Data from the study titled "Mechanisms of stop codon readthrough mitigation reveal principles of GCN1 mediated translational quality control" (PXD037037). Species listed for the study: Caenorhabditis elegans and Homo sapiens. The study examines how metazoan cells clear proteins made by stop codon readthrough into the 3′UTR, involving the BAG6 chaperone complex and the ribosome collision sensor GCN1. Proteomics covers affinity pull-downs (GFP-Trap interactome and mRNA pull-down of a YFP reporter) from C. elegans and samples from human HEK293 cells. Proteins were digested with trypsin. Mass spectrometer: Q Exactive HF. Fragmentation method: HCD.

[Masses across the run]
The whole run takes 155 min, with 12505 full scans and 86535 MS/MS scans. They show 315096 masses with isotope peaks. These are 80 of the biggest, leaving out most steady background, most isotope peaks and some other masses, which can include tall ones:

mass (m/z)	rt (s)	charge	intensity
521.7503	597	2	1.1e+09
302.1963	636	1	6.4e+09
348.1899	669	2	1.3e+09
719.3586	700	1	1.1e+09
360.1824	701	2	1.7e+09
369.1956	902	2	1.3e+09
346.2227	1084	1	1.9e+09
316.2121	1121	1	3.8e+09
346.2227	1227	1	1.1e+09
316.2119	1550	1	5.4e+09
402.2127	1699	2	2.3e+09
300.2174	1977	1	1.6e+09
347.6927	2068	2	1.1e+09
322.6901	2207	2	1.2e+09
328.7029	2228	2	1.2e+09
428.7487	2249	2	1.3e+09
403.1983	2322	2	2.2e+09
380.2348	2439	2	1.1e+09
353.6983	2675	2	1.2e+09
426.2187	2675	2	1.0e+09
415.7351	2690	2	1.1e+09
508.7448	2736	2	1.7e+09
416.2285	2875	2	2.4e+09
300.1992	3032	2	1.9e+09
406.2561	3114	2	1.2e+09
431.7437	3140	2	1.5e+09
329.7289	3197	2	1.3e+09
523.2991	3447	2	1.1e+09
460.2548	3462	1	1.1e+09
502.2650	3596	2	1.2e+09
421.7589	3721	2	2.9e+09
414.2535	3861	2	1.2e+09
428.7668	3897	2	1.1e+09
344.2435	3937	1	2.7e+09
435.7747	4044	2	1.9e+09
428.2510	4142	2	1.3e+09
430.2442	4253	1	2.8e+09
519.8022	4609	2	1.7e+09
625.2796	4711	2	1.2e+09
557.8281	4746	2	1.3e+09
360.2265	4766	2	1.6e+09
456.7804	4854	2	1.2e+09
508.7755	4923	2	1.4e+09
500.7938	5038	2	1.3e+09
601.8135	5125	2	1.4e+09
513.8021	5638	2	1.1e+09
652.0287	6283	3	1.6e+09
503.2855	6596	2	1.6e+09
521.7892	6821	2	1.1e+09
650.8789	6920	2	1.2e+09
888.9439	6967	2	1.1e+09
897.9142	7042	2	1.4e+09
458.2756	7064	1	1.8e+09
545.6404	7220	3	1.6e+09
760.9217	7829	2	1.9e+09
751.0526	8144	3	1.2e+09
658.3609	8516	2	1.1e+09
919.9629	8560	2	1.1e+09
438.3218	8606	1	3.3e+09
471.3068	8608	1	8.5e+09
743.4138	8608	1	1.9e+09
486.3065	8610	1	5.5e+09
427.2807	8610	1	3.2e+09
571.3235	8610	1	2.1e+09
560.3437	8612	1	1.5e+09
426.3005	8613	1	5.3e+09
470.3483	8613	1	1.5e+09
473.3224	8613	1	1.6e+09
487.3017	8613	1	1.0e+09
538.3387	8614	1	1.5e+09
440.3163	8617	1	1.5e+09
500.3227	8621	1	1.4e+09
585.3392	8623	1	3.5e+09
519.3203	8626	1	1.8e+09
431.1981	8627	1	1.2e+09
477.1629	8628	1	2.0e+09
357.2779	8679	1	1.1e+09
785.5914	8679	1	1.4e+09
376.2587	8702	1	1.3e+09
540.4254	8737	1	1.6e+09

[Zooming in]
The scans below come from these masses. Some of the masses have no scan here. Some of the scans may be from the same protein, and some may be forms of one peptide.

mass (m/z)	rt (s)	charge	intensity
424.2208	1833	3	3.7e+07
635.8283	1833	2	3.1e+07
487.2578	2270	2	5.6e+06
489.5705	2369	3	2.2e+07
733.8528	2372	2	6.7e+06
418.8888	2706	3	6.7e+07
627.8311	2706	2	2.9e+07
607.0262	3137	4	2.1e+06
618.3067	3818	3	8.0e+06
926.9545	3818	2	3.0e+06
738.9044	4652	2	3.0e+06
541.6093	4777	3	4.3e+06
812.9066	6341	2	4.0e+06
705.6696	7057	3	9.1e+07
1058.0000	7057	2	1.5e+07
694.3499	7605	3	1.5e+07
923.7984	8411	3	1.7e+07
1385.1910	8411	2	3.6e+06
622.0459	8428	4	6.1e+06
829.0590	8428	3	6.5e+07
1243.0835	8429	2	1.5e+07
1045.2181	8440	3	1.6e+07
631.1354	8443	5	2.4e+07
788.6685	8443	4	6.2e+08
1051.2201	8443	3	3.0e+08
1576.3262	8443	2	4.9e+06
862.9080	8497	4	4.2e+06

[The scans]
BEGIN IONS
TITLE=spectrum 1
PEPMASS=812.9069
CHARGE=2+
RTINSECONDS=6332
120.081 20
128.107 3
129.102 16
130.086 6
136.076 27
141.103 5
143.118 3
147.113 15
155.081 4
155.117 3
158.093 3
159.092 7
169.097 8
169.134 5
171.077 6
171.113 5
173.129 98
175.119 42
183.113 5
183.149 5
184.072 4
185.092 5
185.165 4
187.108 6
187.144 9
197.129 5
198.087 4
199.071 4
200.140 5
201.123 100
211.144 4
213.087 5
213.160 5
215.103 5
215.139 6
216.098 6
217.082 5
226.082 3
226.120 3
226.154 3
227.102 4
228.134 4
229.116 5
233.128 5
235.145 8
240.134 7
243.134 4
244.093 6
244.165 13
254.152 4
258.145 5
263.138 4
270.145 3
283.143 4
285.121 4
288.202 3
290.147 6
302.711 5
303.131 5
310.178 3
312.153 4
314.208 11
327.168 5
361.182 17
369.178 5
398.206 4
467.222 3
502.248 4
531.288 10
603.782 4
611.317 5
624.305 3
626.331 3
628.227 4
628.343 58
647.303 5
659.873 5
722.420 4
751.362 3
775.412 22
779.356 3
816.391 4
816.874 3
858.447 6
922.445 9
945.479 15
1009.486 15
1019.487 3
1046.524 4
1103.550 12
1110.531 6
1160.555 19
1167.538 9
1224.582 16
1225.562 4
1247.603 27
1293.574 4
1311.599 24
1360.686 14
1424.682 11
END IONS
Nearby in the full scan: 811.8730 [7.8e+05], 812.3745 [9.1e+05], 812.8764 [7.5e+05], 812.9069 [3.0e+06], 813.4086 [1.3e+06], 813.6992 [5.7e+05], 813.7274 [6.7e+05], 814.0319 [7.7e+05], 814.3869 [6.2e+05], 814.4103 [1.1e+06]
What each peak is: {"y1 +R": 175.119, "y2 +D": 290.147, "y3 +A": 361.182, "y5 +GI": 531.288, "y6 +P": 628.343, "y7 +F": 775.412, "y8 +M(+15.99)": 922.445, "y9 +S": 1009.486, "y10 +T": 1110.531, "y11 +G": 1167.538, "y12 +G": 1224.582, "y13 +S": 1311.599, "y14 +L": 1424.682, "b2 +TV": 201.123, "b3 +L": 314.208, "y1-NH3": 158.093, "y6-NH3": 611.317, "y8-CH4SO": 858.447, "y9-CH4SO": 945.479, "y10-CH4SO": 1046.524, "y11-CH4SO": 1103.550, "y12-H2O 2+": 603.782, "y13-CH4SO": 1247.603, "y13-H2O 2+": 647.303, "y14-CH4SO": 1360.686, "b2-H2O": 183.113, "a2": 173.129, "internal GI-CO": 143.118, "internal PG": 155.081, "internal GI": 171.113, "internal VL-CO": 185.165, "internal GGT-H2O": 198.087, "internal VL": 213.160, "internal GGT": 216.098, "internal LSG-H2O": 240.134, "internal LSG": 258.145, "internal SGGT": 303.131, "imm(F)": 120.081}
Peptide call: TVLSGGTSM(+15.99)FPGIADR
Confidence: 0.99
From: a variant or close relative of Actin-4 (act-4, P10986)

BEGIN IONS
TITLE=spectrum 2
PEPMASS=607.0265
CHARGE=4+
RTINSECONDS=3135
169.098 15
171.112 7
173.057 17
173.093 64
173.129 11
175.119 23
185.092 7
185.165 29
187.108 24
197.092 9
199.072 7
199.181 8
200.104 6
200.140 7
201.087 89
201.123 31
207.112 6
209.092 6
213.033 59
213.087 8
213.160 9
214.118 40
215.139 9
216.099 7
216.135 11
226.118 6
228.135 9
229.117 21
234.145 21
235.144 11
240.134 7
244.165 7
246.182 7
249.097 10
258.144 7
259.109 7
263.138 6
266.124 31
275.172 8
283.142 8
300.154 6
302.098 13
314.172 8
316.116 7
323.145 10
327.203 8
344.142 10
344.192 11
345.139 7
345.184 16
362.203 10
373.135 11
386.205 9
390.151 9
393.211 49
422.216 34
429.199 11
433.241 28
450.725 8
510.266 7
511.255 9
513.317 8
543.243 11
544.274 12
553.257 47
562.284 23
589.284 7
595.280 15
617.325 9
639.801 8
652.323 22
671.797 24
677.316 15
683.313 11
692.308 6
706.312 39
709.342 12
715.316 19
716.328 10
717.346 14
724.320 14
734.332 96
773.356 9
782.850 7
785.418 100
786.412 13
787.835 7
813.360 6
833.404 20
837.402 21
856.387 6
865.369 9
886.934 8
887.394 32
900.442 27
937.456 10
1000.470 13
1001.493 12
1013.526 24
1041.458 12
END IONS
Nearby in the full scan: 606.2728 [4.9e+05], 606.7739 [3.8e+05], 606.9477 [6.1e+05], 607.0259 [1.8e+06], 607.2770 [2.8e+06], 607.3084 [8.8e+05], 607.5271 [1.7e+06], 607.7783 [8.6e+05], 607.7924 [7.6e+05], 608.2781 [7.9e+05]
What each peak is: {"y2 +SK": 234.145, "y3 +Q": 362.203, "y4 +A": 433.241, "y5 +E": 562.284, "y6 +D": 677.316, "y7 +G": 734.332, "y8 +V": 833.404, "y16 2+": 887.394, "b2 +HQ": 266.124, "b3 +G": 323.145, "b4 +V": 422.216, "b5 +M": 553.257, "b6 +V": 652.323, "b7 +G": 709.342, "b8 +M(+15.99)": 856.387, "b10 +GQ": 1041.458, "b12 2+ +K(+58.01)D": 671.797, "b13 2+ +S": 715.316, "y2-H2O": 216.135, "y3-H2O": 344.192, "y3-NH3 2+": 173.093, "y5-H2O": 544.274, "y7-H2O": 716.328, "b2-NH3": 249.097, "b7-NH3": 692.308, "b13-H2O 2+": 706.312, "b14-H2O 2+": 787.835, "internal GDE": 302.098, "internal DEA": 316.116, "internal GDEA": 373.135}
Peptide call: HQGVMVGM(+15.99)GQK(+58.01)DSYVGDEAQSK
Confidence: 0.70
From: Actin-4 (act-4, P10986) (or a close relative), if the peptide is right

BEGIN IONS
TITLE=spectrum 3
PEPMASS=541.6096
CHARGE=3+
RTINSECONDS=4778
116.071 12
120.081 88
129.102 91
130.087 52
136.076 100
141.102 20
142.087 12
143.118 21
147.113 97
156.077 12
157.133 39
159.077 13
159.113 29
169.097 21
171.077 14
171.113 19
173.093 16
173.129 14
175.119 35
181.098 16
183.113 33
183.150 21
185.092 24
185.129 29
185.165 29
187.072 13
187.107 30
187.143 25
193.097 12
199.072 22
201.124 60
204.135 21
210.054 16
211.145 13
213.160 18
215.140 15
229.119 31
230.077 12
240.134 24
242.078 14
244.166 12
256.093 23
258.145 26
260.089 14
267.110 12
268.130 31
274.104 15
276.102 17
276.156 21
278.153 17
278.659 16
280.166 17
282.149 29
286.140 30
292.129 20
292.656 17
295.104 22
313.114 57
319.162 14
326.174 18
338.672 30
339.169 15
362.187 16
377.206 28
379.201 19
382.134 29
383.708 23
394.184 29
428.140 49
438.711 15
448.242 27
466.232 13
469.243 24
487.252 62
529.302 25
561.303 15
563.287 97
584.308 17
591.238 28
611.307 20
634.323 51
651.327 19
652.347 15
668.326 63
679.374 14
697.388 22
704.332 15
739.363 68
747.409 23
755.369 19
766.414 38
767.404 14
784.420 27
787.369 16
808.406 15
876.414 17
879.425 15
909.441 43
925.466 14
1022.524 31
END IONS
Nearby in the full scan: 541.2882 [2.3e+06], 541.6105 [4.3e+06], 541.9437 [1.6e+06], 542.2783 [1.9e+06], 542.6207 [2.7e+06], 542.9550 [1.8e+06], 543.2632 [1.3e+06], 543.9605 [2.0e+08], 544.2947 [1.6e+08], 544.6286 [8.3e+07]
What each peak is: {"y1 +K": 147.113, "y2 +M": 278.153, "y3 +T": 379.201, "y4 +S": 466.232, "y5 +P": 563.287, "y5 2+": 282.149, "y6 +A": 634.323, "y7 +L": 747.409, "b2 +M(+15.99)Q": 276.102, "b5 +K(+58.01)EI": 704.332, "b7 +TA": 876.414, "b7 2+": 438.711, "y1-H2O": 129.102, "y1-NH3": 130.087, "y3-H2O 2+": 181.098, "b6-H2O": 787.369, "b6-H2O 2+": 394.184, "internal PST-H2O": 268.130, "internal PST": 286.140}
Peptide call: M(+15.99)QK(+58.01)EITALAPSTMK
Confidence: 0.70
From: Actin-4 (act-4, P10986) (or a close relative), if the peptide is right

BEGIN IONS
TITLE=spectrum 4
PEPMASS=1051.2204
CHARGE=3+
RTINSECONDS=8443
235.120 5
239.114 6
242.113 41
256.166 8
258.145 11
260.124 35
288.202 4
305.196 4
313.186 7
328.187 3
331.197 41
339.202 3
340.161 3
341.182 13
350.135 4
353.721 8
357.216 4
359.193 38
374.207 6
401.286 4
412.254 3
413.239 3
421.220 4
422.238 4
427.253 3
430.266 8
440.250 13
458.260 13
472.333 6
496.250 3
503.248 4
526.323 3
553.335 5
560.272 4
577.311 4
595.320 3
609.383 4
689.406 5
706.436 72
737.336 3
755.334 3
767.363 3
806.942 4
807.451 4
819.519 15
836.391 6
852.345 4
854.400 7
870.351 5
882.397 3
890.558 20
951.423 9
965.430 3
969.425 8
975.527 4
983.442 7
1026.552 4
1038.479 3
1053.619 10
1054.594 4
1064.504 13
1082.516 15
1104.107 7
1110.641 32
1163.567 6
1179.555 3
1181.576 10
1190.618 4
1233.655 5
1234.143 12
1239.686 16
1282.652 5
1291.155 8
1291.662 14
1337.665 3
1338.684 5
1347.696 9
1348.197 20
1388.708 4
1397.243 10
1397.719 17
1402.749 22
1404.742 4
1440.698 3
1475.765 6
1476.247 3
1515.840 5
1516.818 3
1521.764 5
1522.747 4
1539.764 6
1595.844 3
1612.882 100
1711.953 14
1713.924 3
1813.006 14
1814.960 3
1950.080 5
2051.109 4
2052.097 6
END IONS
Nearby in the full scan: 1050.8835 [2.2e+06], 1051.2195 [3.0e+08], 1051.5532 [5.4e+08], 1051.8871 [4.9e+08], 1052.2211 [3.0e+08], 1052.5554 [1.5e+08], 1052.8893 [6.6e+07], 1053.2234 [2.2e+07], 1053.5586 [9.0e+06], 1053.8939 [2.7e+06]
What each peak is: {"y2 +LR": 288.202, "y3 +I": 401.286, "y5 +HA": 609.383, "y5 2+": 305.196, "y6 +P": 706.436, "y6 2+": 353.721, "y7 +L": 819.519, "y8 +A": 890.558, "y9 +Y": 1053.619, "y10 +G": 1110.641, "y11 +E": 1239.686, "y12 +Y": 1402.749, "y13 +I": 1515.840, "y14 +P": 1612.882, "y14 2+": 806.942, "y15 +V": 1711.953, "y16 +T": 1813.006, "y17 2+ +H": 975.527, "y18 +T": 2051.109, "y20 2+ +GV": 1104.107, "y24 2+": 1291.155, "y25 2+ +L": 1347.696, "y26 2+ +V": 1397.243, "b3 +TTG": 260.124, "b4 +V": 359.193, "b5 +V": 458.260, "b15": 1440.698, "b16 +V": 1539.764, "y6-NH3": 689.406, "y14-NH3": 1595.844, "y24-NH3 2+": 1282.652, "y25-H2O 2+": 1338.684, "y26-NH3 2+": 1388.708, "b3-H2O": 242.113, "b4-H2O": 341.182, "b5-H2O": 440.250, "b6-H2O": 553.335, "b16-H2O": 1521.764, "a4": 331.197, "a5": 430.266, "internal PH": 235.120, "internal TH": 239.114, "internal GVV": 256.166, "internal TGV": 258.145, "internal VLD": 328.187, "internal THT": 340.161, "internal YEG": 350.135, "internal TGVV": 357.216, "internal PIY": 374.207, "internal VVLD": 427.253, "internal PIYE": 503.248, "internal PIYEG": 560.272, "y14 2+ iso1": 807.451, "y24 2+ iso1": 1291.662, "y25 2+ iso1": 1348.197, "y18 iso1": 2052.097}
Peptide call: TTGVVLDSGDGVTHTVPIYEGYALPHAILR
Confidence: 0.99
From: Actin-4 (act-4, P10986) (or a close relative)

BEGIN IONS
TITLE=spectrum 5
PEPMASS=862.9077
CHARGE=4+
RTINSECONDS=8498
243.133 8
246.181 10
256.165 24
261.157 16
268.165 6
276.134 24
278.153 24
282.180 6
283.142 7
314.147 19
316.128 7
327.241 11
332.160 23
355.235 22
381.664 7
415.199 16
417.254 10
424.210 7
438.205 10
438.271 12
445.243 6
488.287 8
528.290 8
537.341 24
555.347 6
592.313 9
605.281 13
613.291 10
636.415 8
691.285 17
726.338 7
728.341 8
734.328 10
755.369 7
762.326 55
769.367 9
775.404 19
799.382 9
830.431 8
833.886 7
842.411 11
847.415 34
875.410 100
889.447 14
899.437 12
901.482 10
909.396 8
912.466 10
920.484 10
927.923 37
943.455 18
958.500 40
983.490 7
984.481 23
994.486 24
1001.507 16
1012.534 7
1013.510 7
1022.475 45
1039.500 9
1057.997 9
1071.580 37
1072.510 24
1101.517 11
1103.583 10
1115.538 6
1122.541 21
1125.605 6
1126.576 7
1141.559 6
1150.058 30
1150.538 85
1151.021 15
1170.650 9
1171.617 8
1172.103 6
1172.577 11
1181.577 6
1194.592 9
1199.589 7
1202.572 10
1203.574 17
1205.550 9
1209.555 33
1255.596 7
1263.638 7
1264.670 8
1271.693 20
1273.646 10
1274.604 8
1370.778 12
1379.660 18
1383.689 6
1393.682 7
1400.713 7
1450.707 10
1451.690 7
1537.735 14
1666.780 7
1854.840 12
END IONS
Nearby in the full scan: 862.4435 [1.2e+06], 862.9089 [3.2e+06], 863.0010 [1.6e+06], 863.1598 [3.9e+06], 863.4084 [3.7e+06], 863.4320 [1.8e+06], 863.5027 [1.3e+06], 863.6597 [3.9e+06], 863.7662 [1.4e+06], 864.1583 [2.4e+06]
What each peak is: no assignments
Peptide call: not identified

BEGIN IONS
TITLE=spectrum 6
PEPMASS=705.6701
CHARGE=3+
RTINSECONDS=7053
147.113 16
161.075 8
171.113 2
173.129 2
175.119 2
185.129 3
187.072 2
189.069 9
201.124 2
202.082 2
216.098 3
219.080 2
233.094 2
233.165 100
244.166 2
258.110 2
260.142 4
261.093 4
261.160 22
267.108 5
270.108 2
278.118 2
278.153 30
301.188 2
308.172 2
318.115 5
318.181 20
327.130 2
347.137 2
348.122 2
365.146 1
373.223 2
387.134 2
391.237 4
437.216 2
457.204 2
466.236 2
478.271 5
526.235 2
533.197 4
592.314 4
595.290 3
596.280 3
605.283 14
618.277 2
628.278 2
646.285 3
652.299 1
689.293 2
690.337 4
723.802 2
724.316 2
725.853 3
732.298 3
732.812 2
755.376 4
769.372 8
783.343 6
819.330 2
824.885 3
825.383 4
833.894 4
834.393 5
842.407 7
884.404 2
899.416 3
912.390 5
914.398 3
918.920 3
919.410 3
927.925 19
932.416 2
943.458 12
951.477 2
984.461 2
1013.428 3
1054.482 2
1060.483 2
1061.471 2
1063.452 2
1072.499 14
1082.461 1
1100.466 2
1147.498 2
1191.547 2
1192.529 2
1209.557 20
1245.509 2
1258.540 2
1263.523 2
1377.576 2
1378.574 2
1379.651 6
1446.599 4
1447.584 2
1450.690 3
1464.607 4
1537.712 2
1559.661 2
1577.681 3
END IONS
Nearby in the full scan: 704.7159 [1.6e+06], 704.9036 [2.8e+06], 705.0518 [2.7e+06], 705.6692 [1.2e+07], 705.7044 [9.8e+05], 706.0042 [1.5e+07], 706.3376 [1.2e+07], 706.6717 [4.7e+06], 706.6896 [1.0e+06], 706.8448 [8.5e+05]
What each peak is: {"y1 +K": 147.113, "y2 +M": 278.153, "y3 +I": 391.237, "y4 +S": 478.271, "y5 +N": 592.314, "y6 +Y": 755.376, "y7 +S": 842.407, "y8 +T": 943.458, "y9 +E": 1072.499, "y10 +H": 1209.557, "y10 2+": 605.283, "y12 +GI": 1379.651, "y12 2+": 690.337, "y13 +A": 1450.690, "y13 2+": 725.853, "y14 +S": 1537.712, "y14 2+": 769.372, "y15 2+ +E": 833.894, "y16 2+ +M": 899.416, "y17 2+ +G": 927.925, "y18 2+ +L": 984.461, "b2 +FL": 261.160, "b3 +G": 318.181, "y2-H2O": 260.142, "y7-NH3": 825.383, "y9-H2O": 1054.482, "y10-H2O": 1191.547, "y10-NH3": 1192.529, "y10-H2O 2+": 596.280, "y15-H2O 2+": 824.885, "y17-H2O 2+": 918.920, "a2": 233.165, "internal GM-CO": 161.075, "internal LG": 171.113, "internal SI-CO": 173.129, "internal GM": 189.069, "internal SI": 201.124, "internal NS": 202.082, "internal SAG": 216.098, "internal HE": 267.108, "internal GIH": 308.172, "internal GME": 318.115, "internal SYN-H2O": 347.137, "internal MES": 348.122, "internal SYN": 365.146, "internal GIHE": 437.216, "y15 2+ iso1": 834.393}
Peptide call: FLGMESAGIHETSYNSIMK
Confidence: 0.99
From: Actin-4 (act-4, P10986) (or a close relative)

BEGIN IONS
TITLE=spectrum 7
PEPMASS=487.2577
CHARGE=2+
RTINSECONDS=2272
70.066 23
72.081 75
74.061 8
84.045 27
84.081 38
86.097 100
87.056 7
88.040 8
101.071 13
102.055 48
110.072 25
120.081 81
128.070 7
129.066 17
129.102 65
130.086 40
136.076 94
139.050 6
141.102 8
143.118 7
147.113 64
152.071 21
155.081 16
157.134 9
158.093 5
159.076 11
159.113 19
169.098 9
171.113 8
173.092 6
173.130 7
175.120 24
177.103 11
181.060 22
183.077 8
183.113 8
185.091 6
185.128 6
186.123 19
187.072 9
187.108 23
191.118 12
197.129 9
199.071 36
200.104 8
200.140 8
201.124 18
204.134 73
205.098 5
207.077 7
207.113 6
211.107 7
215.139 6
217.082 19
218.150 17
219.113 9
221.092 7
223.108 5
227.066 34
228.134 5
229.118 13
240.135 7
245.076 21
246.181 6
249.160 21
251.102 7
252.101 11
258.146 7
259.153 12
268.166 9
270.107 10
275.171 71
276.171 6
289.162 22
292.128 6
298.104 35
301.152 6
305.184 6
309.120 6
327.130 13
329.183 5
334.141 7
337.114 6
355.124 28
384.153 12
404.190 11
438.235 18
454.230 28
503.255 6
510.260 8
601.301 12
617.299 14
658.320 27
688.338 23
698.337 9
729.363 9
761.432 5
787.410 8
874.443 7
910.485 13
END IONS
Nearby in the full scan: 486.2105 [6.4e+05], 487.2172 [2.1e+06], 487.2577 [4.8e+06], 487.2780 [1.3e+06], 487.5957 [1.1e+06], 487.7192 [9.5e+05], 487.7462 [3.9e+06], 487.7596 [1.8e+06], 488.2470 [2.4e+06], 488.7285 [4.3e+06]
What each peak is: {"y1 +R": 175.120, "y3 +GG": 289.162, "y4 +D": 404.190, "y5 +V": 503.255, "y6 +N": 617.299, "y7 +A": 688.338, "y8 +V": 787.410, "y9 +S": 874.443, "b2 +VS": 187.108, "y1-NH3": 158.093, "b2-H2O": 169.098, "b3-H2O": 268.166, "b5-NH3": 454.230, "a2": 159.113, "imm(V)": 72.081, "imm(N)": 87.056, "imm(D)": 88.040}
Peptide call: VSVANVDGGR
Confidence: 0.99
From: WD_REPEATS_REGION domain-containing protein (thoc-3, P91867)

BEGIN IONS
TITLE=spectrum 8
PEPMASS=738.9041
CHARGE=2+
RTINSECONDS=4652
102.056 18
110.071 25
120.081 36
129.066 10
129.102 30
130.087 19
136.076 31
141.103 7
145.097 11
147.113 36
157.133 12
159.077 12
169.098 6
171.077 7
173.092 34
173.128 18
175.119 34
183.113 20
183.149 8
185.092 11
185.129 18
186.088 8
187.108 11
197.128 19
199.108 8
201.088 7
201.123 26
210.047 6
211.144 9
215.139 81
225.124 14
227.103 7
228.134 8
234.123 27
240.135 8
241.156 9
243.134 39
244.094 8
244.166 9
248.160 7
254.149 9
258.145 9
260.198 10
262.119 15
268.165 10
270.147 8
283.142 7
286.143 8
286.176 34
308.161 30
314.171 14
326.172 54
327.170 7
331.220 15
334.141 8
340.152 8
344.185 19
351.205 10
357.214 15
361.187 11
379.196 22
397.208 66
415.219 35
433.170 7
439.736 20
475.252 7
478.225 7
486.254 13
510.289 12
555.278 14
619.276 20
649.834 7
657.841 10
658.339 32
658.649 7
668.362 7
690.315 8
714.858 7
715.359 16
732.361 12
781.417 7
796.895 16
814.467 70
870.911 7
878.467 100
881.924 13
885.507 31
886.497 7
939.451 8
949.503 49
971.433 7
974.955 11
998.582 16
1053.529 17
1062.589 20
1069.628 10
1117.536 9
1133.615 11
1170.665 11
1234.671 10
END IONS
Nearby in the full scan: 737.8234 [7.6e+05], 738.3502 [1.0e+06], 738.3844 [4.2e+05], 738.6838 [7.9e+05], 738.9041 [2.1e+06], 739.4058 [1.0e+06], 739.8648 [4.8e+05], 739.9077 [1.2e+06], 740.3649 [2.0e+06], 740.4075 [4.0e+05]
What each peak is: {"y1 +K": 147.113, "y2 +I": 260.198, "y6": 781.417, "y7 +P": 878.467, "y7 2+": 439.736, "y8 +A": 949.503, "y8 2+": 475.252, "y9 +L": 1062.589, "y10 +A": 1133.615, "y11 +T": 1234.671, "b2 +EI": 243.134, "b3 +T": 344.185, "b4 +A": 415.219, "y1-H2O": 129.102, "y1-NH3": 130.087, "y7-CH4SO": 814.467, "y8-CH4SO": 885.507, "y9-CH4SO": 998.582, "y10-CH4SO": 1069.628, "b2-H2O": 225.124, "b3-H2O": 326.172, "b4-H2O": 397.208, "b5-H2O": 510.289, "a1": 102.056, "a2": 215.139, "internal ITA-H2O": 268.165, "internal ITA": 286.176, "internal TALA": 357.214, "internal PSTM(+15.99)K(+58.01)": 619.276, "internal PSTM(+15.99)K(+58.01)I": 732.361}
Peptide call: EITALAPSTM(+15.99)K(+58.01)IK
Confidence: 0.70
From: Actin-4 (act-4, P10986) (or a close relative), if the peptide is right

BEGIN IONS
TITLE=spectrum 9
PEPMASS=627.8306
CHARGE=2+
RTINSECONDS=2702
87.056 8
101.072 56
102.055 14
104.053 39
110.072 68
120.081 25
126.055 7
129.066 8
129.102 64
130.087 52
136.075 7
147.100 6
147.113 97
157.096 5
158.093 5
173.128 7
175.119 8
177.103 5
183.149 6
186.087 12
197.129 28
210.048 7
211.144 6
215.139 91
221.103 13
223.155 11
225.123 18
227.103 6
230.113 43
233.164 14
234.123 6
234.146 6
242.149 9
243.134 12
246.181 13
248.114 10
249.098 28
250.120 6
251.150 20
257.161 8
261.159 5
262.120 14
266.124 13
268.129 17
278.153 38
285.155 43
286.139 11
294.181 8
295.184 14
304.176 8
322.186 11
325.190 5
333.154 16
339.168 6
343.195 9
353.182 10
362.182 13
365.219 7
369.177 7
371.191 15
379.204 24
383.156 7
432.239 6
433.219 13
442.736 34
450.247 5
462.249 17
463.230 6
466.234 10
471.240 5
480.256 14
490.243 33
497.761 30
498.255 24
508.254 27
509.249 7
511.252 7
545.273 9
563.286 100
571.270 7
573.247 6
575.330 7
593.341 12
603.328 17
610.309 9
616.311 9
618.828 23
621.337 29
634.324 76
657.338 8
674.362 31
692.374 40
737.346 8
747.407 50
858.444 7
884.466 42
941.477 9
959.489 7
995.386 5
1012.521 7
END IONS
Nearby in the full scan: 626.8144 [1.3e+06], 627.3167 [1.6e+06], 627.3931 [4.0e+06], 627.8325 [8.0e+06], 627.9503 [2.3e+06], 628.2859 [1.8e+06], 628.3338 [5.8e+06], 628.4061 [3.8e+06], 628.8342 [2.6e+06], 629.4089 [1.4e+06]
What each peak is: {"y1 +K": 147.113, "y2 +M": 278.153, "y3 +T": 379.204, "y4 +S": 466.234, "y5 +P": 563.286, "y6 +A": 634.324, "y7 +L": 747.407, "y8 +H": 884.466, "y8 2+": 442.736, "y9 +Q": 1012.521, "b2 +EI": 243.134, "b3 +Q": 371.191, "b4 +H": 508.254, "b5 +L": 621.337, "b6 +A": 692.374, "y1-H2O": 129.102, "y1-NH3": 130.087, "y5-H2O": 545.273, "y6-H2O": 616.311, "y9-H2O 2+": 497.761, "y9-NH3 2+": 498.255, "b2-H2O": 225.123, "b3-H2O": 353.182, "b4-H2O": 490.243, "b5-H2O": 603.328, "b6-H2O": 674.362, "b8-H2O": 858.444, "b9-H2O": 959.489, "b9-H2O 2+": 480.256, "a1": 102.055, "a2": 215.139, "a3": 343.195, "a5": 593.341, "parent-H2O 2+": 618.828, "internal HL-CO": 223.155, "internal IQ": 242.149, "internal HL": 251.150, "internal QH": 266.124, "internal PST-H2O": 268.129, "internal PST": 286.139, "internal HLA": 322.186, "internal QHLA": 450.247, "imm(Q)": 101.072, "imm(M)": 104.053, "imm(H)": 110.072}
Peptide call: EIQHLAPSTMK
Confidence: 0.99
From: a variant or close relative of Actin-4 (act-4, P10986)

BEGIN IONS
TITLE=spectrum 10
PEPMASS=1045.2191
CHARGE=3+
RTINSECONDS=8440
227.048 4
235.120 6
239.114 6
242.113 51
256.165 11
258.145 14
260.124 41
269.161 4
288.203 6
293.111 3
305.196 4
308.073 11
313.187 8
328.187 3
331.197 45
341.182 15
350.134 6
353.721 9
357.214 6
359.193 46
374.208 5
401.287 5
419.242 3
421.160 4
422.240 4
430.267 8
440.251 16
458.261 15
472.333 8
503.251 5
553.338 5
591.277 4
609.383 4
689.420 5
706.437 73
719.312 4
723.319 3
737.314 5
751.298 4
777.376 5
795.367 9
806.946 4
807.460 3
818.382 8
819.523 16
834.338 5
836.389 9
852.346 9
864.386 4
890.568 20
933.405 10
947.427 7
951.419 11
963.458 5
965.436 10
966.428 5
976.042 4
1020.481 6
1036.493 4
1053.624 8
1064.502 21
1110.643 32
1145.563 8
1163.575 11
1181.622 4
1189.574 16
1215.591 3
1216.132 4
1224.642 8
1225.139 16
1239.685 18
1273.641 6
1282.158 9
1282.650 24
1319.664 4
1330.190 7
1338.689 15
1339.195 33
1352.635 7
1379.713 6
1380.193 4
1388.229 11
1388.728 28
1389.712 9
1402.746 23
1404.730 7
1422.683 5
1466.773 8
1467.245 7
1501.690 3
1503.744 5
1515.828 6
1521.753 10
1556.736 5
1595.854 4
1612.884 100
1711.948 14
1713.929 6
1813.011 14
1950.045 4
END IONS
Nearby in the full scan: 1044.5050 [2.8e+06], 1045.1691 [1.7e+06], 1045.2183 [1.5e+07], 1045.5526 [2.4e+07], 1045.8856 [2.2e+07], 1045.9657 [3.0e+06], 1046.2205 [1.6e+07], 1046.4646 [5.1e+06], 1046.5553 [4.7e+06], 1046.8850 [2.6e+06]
Against scan 4, the neutral mass is about 18.00 Da lighter. Recurring here: scan 4's y10, y11, y12, y13, y14, y14 2+, y15 and y16. Moved by the same mass, divided by the ion's charge: scan 4's b15 to 1422.683, b16 to 1521.753, y24 2+ to 1282.158, y25 2+ to 1338.689, y26 2+ to 1388.229.
What each peak is: {"y2 +LR": 288.203, "y3 +I": 401.287, "y5 +HA": 609.383, "y5 2+": 305.196, "y6 +P": 706.437, "y6 2+": 353.721, "y7 +L": 819.523, "y9 +YA": 1053.624, "y10 +G": 1110.643, "y11 +E": 1239.685, "y12 +Y": 1402.746, "y13 +I": 1515.828, "y14 +P": 1612.884, "y14 2+": 806.946, "y15 +V": 1711.948, "y16 +T": 1813.011, "y17 +H": 1950.045, "y23 2+": 1224.642, "y24 2+ +D": 1282.158, "y25 2+ +L": 1338.689, "y26 2+ +V": 1388.229, "b3 +TTG": 260.124, "b4 +V": 359.193, "b5 +V": 458.261, "b15": 1422.683, "b16 +V": 1521.753, "y14-NH3": 1595.854, "y23-NH3 2+": 1216.132, "y24-NH3 2+": 1273.641, "y25-NH3 2+": 1330.190, "y26-NH3 2+": 1379.713, "b3-H2O": 242.113, "b4-H2O": 341.182, "b5-H2O": 440.251, "b6-H2O": 553.338, "b16-H2O": 1503.744, "a4": 331.197, "a5": 430.267, "internal PH": 235.120, "internal TH": 239.114, "internal GVV": 256.165, "internal TGV": 258.145, "internal YE": 293.111, "internal VLD": 328.187, "internal YEG": 350.134, "internal TGVV": 357.214, "internal PIY": 374.208, "internal ALPH": 419.242, "internal PIYE": 503.251, "y23 2+ iso1": 1225.139, "y24 2+ iso1": 1282.650, "y25 2+ iso1": 1339.195, "y26 2+ iso1": 1388.728}
Peptide call: TTGVVLDSGD(-18.01)GVTHTVPIYEGYALPHAILR
Confidence: 0.50
Alternatives: TTGVVLDS(-18.01)GDGVTHTVPIYEGYALPHAILR 0.20; TTGVVLDSGDGVT(-18.01)HTVPIYEGYALPHAILR 0.15
These differ only in where the modification sits.
From: Actin-4 (act-4, P10986) (or a close relative)

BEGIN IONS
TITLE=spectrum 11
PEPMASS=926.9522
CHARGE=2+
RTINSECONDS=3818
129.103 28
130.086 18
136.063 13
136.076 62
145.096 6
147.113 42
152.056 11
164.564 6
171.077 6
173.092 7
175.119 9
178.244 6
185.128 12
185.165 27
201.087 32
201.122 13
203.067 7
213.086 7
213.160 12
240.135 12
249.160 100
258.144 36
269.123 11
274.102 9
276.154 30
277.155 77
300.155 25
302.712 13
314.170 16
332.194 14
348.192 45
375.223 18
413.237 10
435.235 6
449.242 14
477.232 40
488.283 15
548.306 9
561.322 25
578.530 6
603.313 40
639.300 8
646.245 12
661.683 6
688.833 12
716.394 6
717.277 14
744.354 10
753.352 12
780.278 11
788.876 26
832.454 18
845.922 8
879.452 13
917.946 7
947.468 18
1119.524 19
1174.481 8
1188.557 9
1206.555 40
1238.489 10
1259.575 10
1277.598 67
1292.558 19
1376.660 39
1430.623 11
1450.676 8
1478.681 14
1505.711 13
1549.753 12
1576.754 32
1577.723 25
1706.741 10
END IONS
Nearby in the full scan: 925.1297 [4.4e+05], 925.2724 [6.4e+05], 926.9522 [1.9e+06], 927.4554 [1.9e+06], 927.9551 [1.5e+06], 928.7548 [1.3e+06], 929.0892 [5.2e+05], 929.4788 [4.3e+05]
What each peak is: {"y1 +K": 147.113, "y2 +E": 276.154, "y3 +V": 375.223, "y5 +SV": 561.322, "y7 +RN(+0.98)": 832.454, "y8 +D": 947.468, "y10 +GD": 1119.524, "y11 +S": 1206.555, "y12 +A": 1277.598, "y12 2+": 639.300, "y13 +V": 1376.660, "y13 2+": 688.833, "y14 +E": 1505.711, "y14 2+": 753.352, "y15 +A": 1576.754, "y15 2+": 788.876, "b2 +YL": 277.155, "b3 +A": 348.192, "b4 +E": 477.232, "b12": 1292.558, "b14 +SV": 1478.681, "b15 +V": 1577.723, "y1-H2O": 129.103, "y1-NH3": 130.086, "y2-H2O": 258.144, "y11-H2O": 1188.557, "y12-H2O": 1259.575, "y14-H2O 2+": 744.354, "a2": 249.160, "a14": 1450.676, "a15": 1549.753, "parent-H2O 2+": 917.946, "internal AE-CO": 173.092, "internal LA": 185.128, "internal AE": 201.087, "internal N(+0.98)S": 203.067, "internal AEV": 300.155, "internal LAE": 314.170, "internal LAEV": 413.237, "imm(Y)": 136.076}
Peptide call: YLAEVASGDDRN(+0.98)SVVEK
Confidence: 0.99
From: 14-3-3-like protein 2 (ftt-2, Q20655)

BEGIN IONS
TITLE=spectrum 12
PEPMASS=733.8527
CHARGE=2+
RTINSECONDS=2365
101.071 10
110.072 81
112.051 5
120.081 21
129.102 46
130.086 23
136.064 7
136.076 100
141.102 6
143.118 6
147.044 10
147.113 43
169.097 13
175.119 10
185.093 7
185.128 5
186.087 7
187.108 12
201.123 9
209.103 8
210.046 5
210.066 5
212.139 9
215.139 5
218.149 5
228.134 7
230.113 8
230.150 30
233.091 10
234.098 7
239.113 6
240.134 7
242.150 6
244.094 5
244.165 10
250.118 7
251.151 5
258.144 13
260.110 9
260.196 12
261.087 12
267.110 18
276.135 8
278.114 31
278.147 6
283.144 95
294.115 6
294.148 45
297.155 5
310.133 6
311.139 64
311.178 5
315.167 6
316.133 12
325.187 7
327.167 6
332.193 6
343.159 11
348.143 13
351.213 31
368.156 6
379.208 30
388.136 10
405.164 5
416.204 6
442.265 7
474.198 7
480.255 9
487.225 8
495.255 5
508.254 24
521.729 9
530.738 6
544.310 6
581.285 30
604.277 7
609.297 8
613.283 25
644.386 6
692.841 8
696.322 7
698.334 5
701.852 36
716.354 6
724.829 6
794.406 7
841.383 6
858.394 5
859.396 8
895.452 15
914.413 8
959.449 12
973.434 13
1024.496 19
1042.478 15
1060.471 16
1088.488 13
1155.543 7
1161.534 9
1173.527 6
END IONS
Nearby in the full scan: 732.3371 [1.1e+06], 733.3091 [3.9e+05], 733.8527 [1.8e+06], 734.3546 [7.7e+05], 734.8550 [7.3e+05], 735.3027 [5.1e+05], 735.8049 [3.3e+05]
What each peak is: {"y1 +K": 147.113, "y2 +M(+15.99)": 294.148, "y7": 858.394, "y8 +T": 959.449, "y9 +E": 1088.488, "y10 2+ +H": 613.283, "y12 2+ +GI": 698.334, "b3 +AGI": 242.150, "b4 +H": 379.208, "b5 +E": 508.254, "b6 +T": 609.297, "b7 +S": 696.322, "b8 +Y": 859.396, "b9 +N": 973.434, "b9 2+": 487.225, "b10 +S": 1060.471, "b10 2+": 530.738, "y1-H2O": 129.102, "y1-NH3": 130.086, "y2-CH4SO": 230.150, "y5-CH4SO": 544.310, "y7-CH4SO": 794.406, "y8-CH4SO": 895.452, "y9-CH4SO": 1024.496, "y10-H2O 2+": 604.277, "b8-H2O": 841.383, "b10-H2O 2+": 521.729, "b11-H2O": 1155.543, "a2": 101.071, "a4": 351.213, "a5": 480.255, "parent-CH4SO 2+": 701.852, "internal NSI-H2O": 297.155, "internal NSI": 315.167, "internal HET": 368.156, "imm(H)": 110.072, "imm(Y)": 136.076}
Peptide call: AGIHETSYNSIM(+15.99)K
Confidence: 0.99
From: Actin-4 (act-4, P10986) (or a close relative)

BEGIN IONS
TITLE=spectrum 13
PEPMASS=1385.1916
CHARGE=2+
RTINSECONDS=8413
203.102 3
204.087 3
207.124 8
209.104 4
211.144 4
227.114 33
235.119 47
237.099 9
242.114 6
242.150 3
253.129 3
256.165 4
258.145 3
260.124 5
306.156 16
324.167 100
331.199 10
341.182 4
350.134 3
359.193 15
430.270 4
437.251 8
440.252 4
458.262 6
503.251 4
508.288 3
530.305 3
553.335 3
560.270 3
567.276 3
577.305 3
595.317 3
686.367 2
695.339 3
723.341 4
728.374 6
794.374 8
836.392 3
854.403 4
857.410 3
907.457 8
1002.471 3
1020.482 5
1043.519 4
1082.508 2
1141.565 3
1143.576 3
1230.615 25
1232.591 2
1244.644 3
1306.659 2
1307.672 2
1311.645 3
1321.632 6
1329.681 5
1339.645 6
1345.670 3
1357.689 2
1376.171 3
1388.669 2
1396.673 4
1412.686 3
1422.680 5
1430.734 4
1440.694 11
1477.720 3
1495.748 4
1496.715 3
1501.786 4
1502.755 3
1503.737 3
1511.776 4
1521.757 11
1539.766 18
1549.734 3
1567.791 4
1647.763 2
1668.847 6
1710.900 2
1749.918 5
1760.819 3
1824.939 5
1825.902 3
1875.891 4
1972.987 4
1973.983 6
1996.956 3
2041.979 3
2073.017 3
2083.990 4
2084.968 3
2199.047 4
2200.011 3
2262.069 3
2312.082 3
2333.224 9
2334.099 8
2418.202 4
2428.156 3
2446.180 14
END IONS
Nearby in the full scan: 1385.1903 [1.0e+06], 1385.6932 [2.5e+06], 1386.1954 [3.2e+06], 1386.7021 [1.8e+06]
Compared with scan 4, this peptide measures about 382.27 Da lighter. The peaks in common include scan 4's b3, b4, b5, b15 and b16. Shifted by that mass: scan 4's y5 to 227.114 (y2 here), y6 to 324.167 (y3 here), y7 to 437.251 (y4 here), y8 to 508.288 (y5 here), y10 to 728.374 (y7 here).
What each peak is: {"y2 +HA": 227.114, "y3 +P": 324.167, "y4 +L": 437.251, "y5 +A": 508.288, "y7 +GY": 728.374, "y8 +E": 857.410, "y9 +Y": 1020.482, "y11 +PI": 1230.615, "y12 +V": 1329.681, "y13 +T": 1430.734, "y14 +H": 1567.791, "y15 +T": 1668.847, "y17 +GV": 1824.939, "y19 +GD": 1996.956, "y20 +S": 2083.990, "y21 +D": 2199.047, "b2 +TT": 203.102, "b3 +G": 260.124, "b4 +V": 359.193, "b5 +V": 458.262, "b7 +LD": 686.367, "b11": 1002.471, "b14 +VTH": 1339.645, "b15 +T": 1440.694, "b16 +V": 1539.766, "b18 +PI": 1749.918, "b20 +YE": 2041.979, "b22 +GY": 2262.069, "b24 +AL": 2446.180, "y2-H2O": 209.104, "y3-H2O": 306.156, "b3-H2O": 242.114, "b4-H2O": 341.182, "b5-H2O": 440.252, "b6-H2O": 553.335, "b14-H2O": 1321.632, "b15-H2O": 1422.680, "b16-H2O": 1521.757, "a4": 331.199, "a16": 1511.776, "parent-H2O 2+": 1376.171, "internal PH-CO": 207.124, "internal PI": 211.144, "internal PH": 235.119, "internal GVV": 256.165, "internal TGV": 258.145, "internal YEG": 350.134, "internal PIYE": 503.251, "internal PIYEG": 560.270}
Peptide call: TTGVVLDSGDGVTHTVPIYEGYALPHA
Confidence: 0.99
From: Actin-4 (act-4, P10986) (or a close relative)

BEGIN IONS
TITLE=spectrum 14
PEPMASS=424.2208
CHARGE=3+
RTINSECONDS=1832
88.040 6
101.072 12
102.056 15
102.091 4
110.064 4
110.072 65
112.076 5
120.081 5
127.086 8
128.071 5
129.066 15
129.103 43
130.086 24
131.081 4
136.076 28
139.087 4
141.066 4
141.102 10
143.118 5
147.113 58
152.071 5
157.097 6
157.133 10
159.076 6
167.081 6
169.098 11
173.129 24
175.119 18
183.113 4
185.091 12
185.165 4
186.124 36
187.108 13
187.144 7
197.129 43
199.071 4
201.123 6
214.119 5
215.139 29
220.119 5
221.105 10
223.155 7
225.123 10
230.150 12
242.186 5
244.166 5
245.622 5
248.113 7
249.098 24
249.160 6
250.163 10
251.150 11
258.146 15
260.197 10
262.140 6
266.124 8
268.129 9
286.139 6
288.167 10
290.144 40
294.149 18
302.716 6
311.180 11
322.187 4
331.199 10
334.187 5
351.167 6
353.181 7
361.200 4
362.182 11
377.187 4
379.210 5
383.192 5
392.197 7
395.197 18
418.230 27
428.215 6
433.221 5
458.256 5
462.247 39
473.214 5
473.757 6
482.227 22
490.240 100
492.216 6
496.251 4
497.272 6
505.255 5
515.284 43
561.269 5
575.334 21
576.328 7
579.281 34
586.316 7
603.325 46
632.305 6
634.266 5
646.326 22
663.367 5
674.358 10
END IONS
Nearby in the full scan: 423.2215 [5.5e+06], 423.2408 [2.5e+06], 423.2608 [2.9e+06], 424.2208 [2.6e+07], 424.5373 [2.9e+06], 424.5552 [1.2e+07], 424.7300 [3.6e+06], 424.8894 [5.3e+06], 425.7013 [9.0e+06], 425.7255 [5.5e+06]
Relative to scan 9, this peptide measures about 15.99 Da heavier. The peaks in common include that scan's y1. Moved by the same mass: that scan's y2 to 294.149, y3 to 395.197, y4 to 482.227, y5 to 579.281.
What each peak is: {"y1 +K": 147.113, "y2 +M(+15.99)": 294.149, "y3 +T": 395.197, "y4 +S": 482.227, "y5 +P": 579.281, "y5 2+": 290.144, "y1-H2O": 129.103, "y1-NH3": 130.086, "y2-CH4SO": 230.150, "y3-CH4SO": 331.199, "y3-H2O": 377.187, "y4-CH4SO": 418.230, "y5-CH4SO": 515.284, "y5-H2O": 561.269, "y5-CH4SO 2+": 258.146, "y6-CH4SO": 586.316, "y6-H2O": 632.305, "b2-H2O": 225.123, "b3-H2O": 353.181, "b4-H2O": 490.240, "b4-H2O 2+": 245.622, "b5-H2O": 603.325, "b6-H2O": 674.358, "a1": 102.056, "a2": 215.139, "internal PST-H2O": 268.129, "internal PST": 286.139, "internal HLA": 322.187, "internal IQH": 379.210, "imm(Q)": 101.072, "imm(H)": 110.072}
Peptide call: EIQHLAPSTM(+15.99)K
Confidence: 0.99
From: a variant or close relative of Actin-4 (act-4, P10986)

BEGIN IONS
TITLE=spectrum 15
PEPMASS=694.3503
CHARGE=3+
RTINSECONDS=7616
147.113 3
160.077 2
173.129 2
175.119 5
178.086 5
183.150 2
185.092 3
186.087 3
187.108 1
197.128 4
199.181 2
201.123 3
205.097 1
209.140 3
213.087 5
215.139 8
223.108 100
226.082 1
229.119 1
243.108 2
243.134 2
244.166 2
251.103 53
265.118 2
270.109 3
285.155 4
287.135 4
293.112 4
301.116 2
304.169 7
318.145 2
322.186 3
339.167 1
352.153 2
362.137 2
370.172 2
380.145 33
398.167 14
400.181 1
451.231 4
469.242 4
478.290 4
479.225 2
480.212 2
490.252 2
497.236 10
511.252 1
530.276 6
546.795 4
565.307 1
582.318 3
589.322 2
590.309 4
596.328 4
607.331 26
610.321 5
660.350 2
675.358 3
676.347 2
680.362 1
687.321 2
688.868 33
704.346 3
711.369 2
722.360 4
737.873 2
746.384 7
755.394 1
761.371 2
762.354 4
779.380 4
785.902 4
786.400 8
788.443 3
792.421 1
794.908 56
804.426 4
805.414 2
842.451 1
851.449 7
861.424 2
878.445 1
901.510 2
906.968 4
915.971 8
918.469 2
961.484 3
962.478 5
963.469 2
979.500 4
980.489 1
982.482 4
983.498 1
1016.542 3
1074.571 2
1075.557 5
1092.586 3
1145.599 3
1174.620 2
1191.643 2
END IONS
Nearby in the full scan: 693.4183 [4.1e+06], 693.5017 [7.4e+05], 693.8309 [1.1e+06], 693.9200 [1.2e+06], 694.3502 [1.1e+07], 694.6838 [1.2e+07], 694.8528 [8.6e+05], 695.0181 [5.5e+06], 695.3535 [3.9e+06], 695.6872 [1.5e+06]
What each peak is: {"y1 +R": 175.119, "y2 +F": 322.186, "y3 +R": 478.290, "y4 +E": 607.331, "y4 2+": 304.169, "y5 +N(+0.98)": 722.360, "y6 +G": 779.380, "y7 +V": 878.445, "y8 +T": 979.500, "y8 2+": 490.252, "y9 +I": 1092.586, "y9 2+": 546.795, "y10 +V": 1191.643, "y10 2+": 596.328, "y11 2+ +Q": 660.350, "y12 2+ +G": 688.868, "y13 2+ +D": 746.384, "y14 2+ +P": 794.908, "y15 2+ +L": 851.449, "y16 2+ +E": 915.971, "b2 +SY": 251.103, "b3 +E": 380.145, "y4-H2O": 589.322, "y4-NH3": 590.309, "y5-H2O": 704.346, "y6-H2O": 761.371, "y6-NH3": 762.354, "y7-NH3": 861.424, "y8-H2O": 961.484, "y8-NH3": 962.478, "y9-H2O": 1074.571, "y9-NH3": 1075.557, "y10-NH3": 1174.620, "y12-NH3 2+": 680.362, "y13-NH3 2+": 737.873, "y14-H2O 2+": 785.902, "y14-NH3 2+": 786.400, "y15-H2O 2+": 842.451, "y16-H2O 2+": 906.968, "b3-H2O": 362.137, "a2": 223.108, "a3": 352.153, "internal TV-CO": 173.129, "internal PD-CO": 185.092, "internal GQ": 186.087, "internal IT-H2O": 197.128, "internal TV": 201.123, "internal PD": 213.087, "internal IT": 215.139, "internal EL": 243.134, "internal YE-CO": 265.118, "internal PDG": 270.109, "internal GQV": 285.155, "internal YE": 293.112, "internal DGQ": 301.116, "internal PDGQ": 398.167, "internal DGQV": 400.181, "internal PDGQV": 497.236, "internal PDGQVI": 610.321}
Peptide call: SYELPDGQVITVGN(+0.98)ERFR
Confidence: 0.99
From: Actin-4 (act-4, P10986) (or a close relative)

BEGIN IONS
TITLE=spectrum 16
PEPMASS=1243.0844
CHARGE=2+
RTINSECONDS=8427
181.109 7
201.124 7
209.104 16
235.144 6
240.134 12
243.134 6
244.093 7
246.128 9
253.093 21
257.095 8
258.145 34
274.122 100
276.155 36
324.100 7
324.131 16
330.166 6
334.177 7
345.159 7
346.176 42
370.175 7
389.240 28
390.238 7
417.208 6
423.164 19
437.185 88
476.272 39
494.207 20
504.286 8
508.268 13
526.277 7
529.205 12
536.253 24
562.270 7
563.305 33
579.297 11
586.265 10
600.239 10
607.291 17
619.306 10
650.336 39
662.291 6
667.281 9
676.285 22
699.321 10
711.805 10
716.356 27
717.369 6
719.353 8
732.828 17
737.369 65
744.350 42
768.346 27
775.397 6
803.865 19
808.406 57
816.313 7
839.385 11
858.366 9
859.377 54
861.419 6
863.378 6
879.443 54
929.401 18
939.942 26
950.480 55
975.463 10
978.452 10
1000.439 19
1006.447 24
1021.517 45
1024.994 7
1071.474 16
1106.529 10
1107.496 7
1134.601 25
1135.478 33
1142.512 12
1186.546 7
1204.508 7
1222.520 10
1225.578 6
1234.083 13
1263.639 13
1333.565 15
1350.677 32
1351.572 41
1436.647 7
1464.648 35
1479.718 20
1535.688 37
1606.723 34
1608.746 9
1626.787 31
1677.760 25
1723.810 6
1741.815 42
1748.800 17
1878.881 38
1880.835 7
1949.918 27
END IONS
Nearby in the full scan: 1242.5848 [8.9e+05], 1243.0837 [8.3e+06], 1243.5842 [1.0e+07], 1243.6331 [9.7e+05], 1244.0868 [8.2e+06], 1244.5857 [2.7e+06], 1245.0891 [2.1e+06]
What each peak is: {"y2 +EK": 276.155, "y3 +L": 389.240, "y4 +S": 476.272, "y5 +S": 563.305, "y6 +S": 650.336, "y7 +S": 737.369, "y8 +A": 808.406, "y9 +A": 879.443, "y10 +A": 950.480, "y11 +A": 1021.517, "y12 +L": 1134.601, "y13 +E": 1263.639, "y14 +S": 1350.677, "y15 +E": 1479.718, "y16 +F": 1626.787, "y17 +D": 1741.815, "y18 +H": 1878.881, "y18 2+": 939.942, "y19 +A": 1949.918, "y19 2+": 975.463, "y20 2+ +V": 1024.994, "y21 2+ +Y": 1106.529, "y22 2+ +C(+57.02)": 1186.546, "b2 +LC(+57.02)": 274.122, "b3 +Y": 437.185, "b4 +V": 536.253, "b5 +A": 607.291, "b6 +H": 744.350, "b7 +D": 859.377, "b8 +F": 1006.447, "b10 +ES": 1222.520, "b11 +E": 1351.572, "b11 2+": 676.285, "b12 +L": 1464.648, "b12 2+": 732.828, "b13 +A": 1535.688, "b13 2+": 768.346, "b14 +A": 1606.723, "b14 2+": 803.865, "b15 +A": 1677.760, "b15 2+": 839.385, "b16 +A": 1748.800, "y2-H2O": 258.145, "y7-H2O": 719.353, "y17-H2O": 1723.810, "b10-H2O": 1204.508, "b11-H2O": 1333.565, "b11-H2O 2+": 667.281, "a2": 246.128, "a5": 579.297, "a6": 716.356, "a8": 978.452, "a12": 1436.647, "parent-H2O 2+": 1234.083, "internal AH-CO": 181.109, "internal SL": 201.124, "internal AH": 209.104, "internal EL": 243.134, "internal HD": 253.093, "internal C(+57.02)Y": 324.100, "internal AHD": 324.131, "internal SEL": 330.166, "internal YVA": 334.177, "internal C(+57.02)YVA": 494.207, "internal HDFE": 529.205}
Peptide call: LC(+57.02)YVAHDFESELAAAASSSSLEK
Confidence: 0.99
From: a variant or close relative of Actin-4 (act-4, P10986)

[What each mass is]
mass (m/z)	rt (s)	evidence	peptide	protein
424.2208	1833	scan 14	EIQHLAPSTM(+15.99)K	a variant or close relative of act-4
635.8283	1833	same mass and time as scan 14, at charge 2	EIQHLAPSTM(+15.99)K	a variant or close relative of act-4
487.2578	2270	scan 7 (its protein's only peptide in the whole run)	VSVANVDGGR	thoc-3 (rests on one peptide)
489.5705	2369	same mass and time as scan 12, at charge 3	AGIHETSYNSIM(+15.99)K	act-4 (or a close relative)
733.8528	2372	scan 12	AGIHETSYNSIM(+15.99)K	act-4 (or a close relative)
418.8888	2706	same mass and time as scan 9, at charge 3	EIQHLAPSTMK	a variant or close relative of act-4
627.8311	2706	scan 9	EIQHLAPSTMK	a variant or close relative of act-4
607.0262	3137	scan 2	HQGVMVGM(+15.99)GQK(+58.01)DSYVGDEAQSK (uncertain)	act-4 (or a close relative), if the peptide is right
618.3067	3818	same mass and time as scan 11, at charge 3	YLAEVASGDDRN(+0.98)SVVEK	ftt-2
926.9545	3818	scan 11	YLAEVASGDDRN(+0.98)SVVEK	ftt-2
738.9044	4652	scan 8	EITALAPSTM(+15.99)K(+58.01)IK (uncertain)	act-4 (or a close relative), if the peptide is right
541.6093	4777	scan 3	M(+15.99)QK(+58.01)EITALAPSTMK (uncertain)	act-4 (or a close relative), if the peptide is right
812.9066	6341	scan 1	TVLSGGTSM(+15.99)FPGIADR	a variant or close relative of act-4
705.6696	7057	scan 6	FLGMESAGIHETSYNSIMK	act-4 (or a close relative)
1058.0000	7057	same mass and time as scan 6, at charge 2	FLGMESAGIHETSYNSIMK	act-4 (or a close relative)
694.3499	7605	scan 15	SYELPDGQVITVGN(+0.98)ERFR	act-4 (or a close relative)
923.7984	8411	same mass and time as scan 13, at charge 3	TTGVVLDSGDGVTHTVPIYEGYALPHA	act-4 (or a close relative)
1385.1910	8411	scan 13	TTGVVLDSGDGVTHTVPIYEGYALPHA	act-4 (or a close relative)
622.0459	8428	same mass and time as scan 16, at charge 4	LC(+57.02)YVAHDFESELAAAASSSSLEK	a variant or close relative of act-4
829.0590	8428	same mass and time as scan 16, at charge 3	LC(+57.02)YVAHDFESELAAAASSSSLEK	a variant or close relative of act-4
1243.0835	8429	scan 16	LC(+57.02)YVAHDFESELAAAASSSSLEK	a variant or close relative of act-4
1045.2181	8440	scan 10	TTGVVLDSGD(-18.01)GVTHTVPIYEGYALPHAILR (site uncertain)	act-4 (or a close relative)
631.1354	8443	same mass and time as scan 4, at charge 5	TTGVVLDSGDGVTHTVPIYEGYALPHAILR	act-4 (or a close relative)
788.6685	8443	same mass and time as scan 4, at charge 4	TTGVVLDSGDGVTHTVPIYEGYALPHAILR	act-4 (or a close relative)
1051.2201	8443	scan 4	TTGVVLDSGDGVTHTVPIYEGYALPHAILR	act-4 (or a close relative)
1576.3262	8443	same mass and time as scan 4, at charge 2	TTGVVLDSGDGVTHTVPIYEGYALPHAILR	act-4 (or a close relative)
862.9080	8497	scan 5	unassigned	-

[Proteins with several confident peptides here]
- Scans 1, 4, 6, 9, 10, 12, 13, 14, 15 and 16: 8 peptides of Actin-4 (act-4, P10986) or of its close relatives. Scans 2, 3 and 8 may belong here too.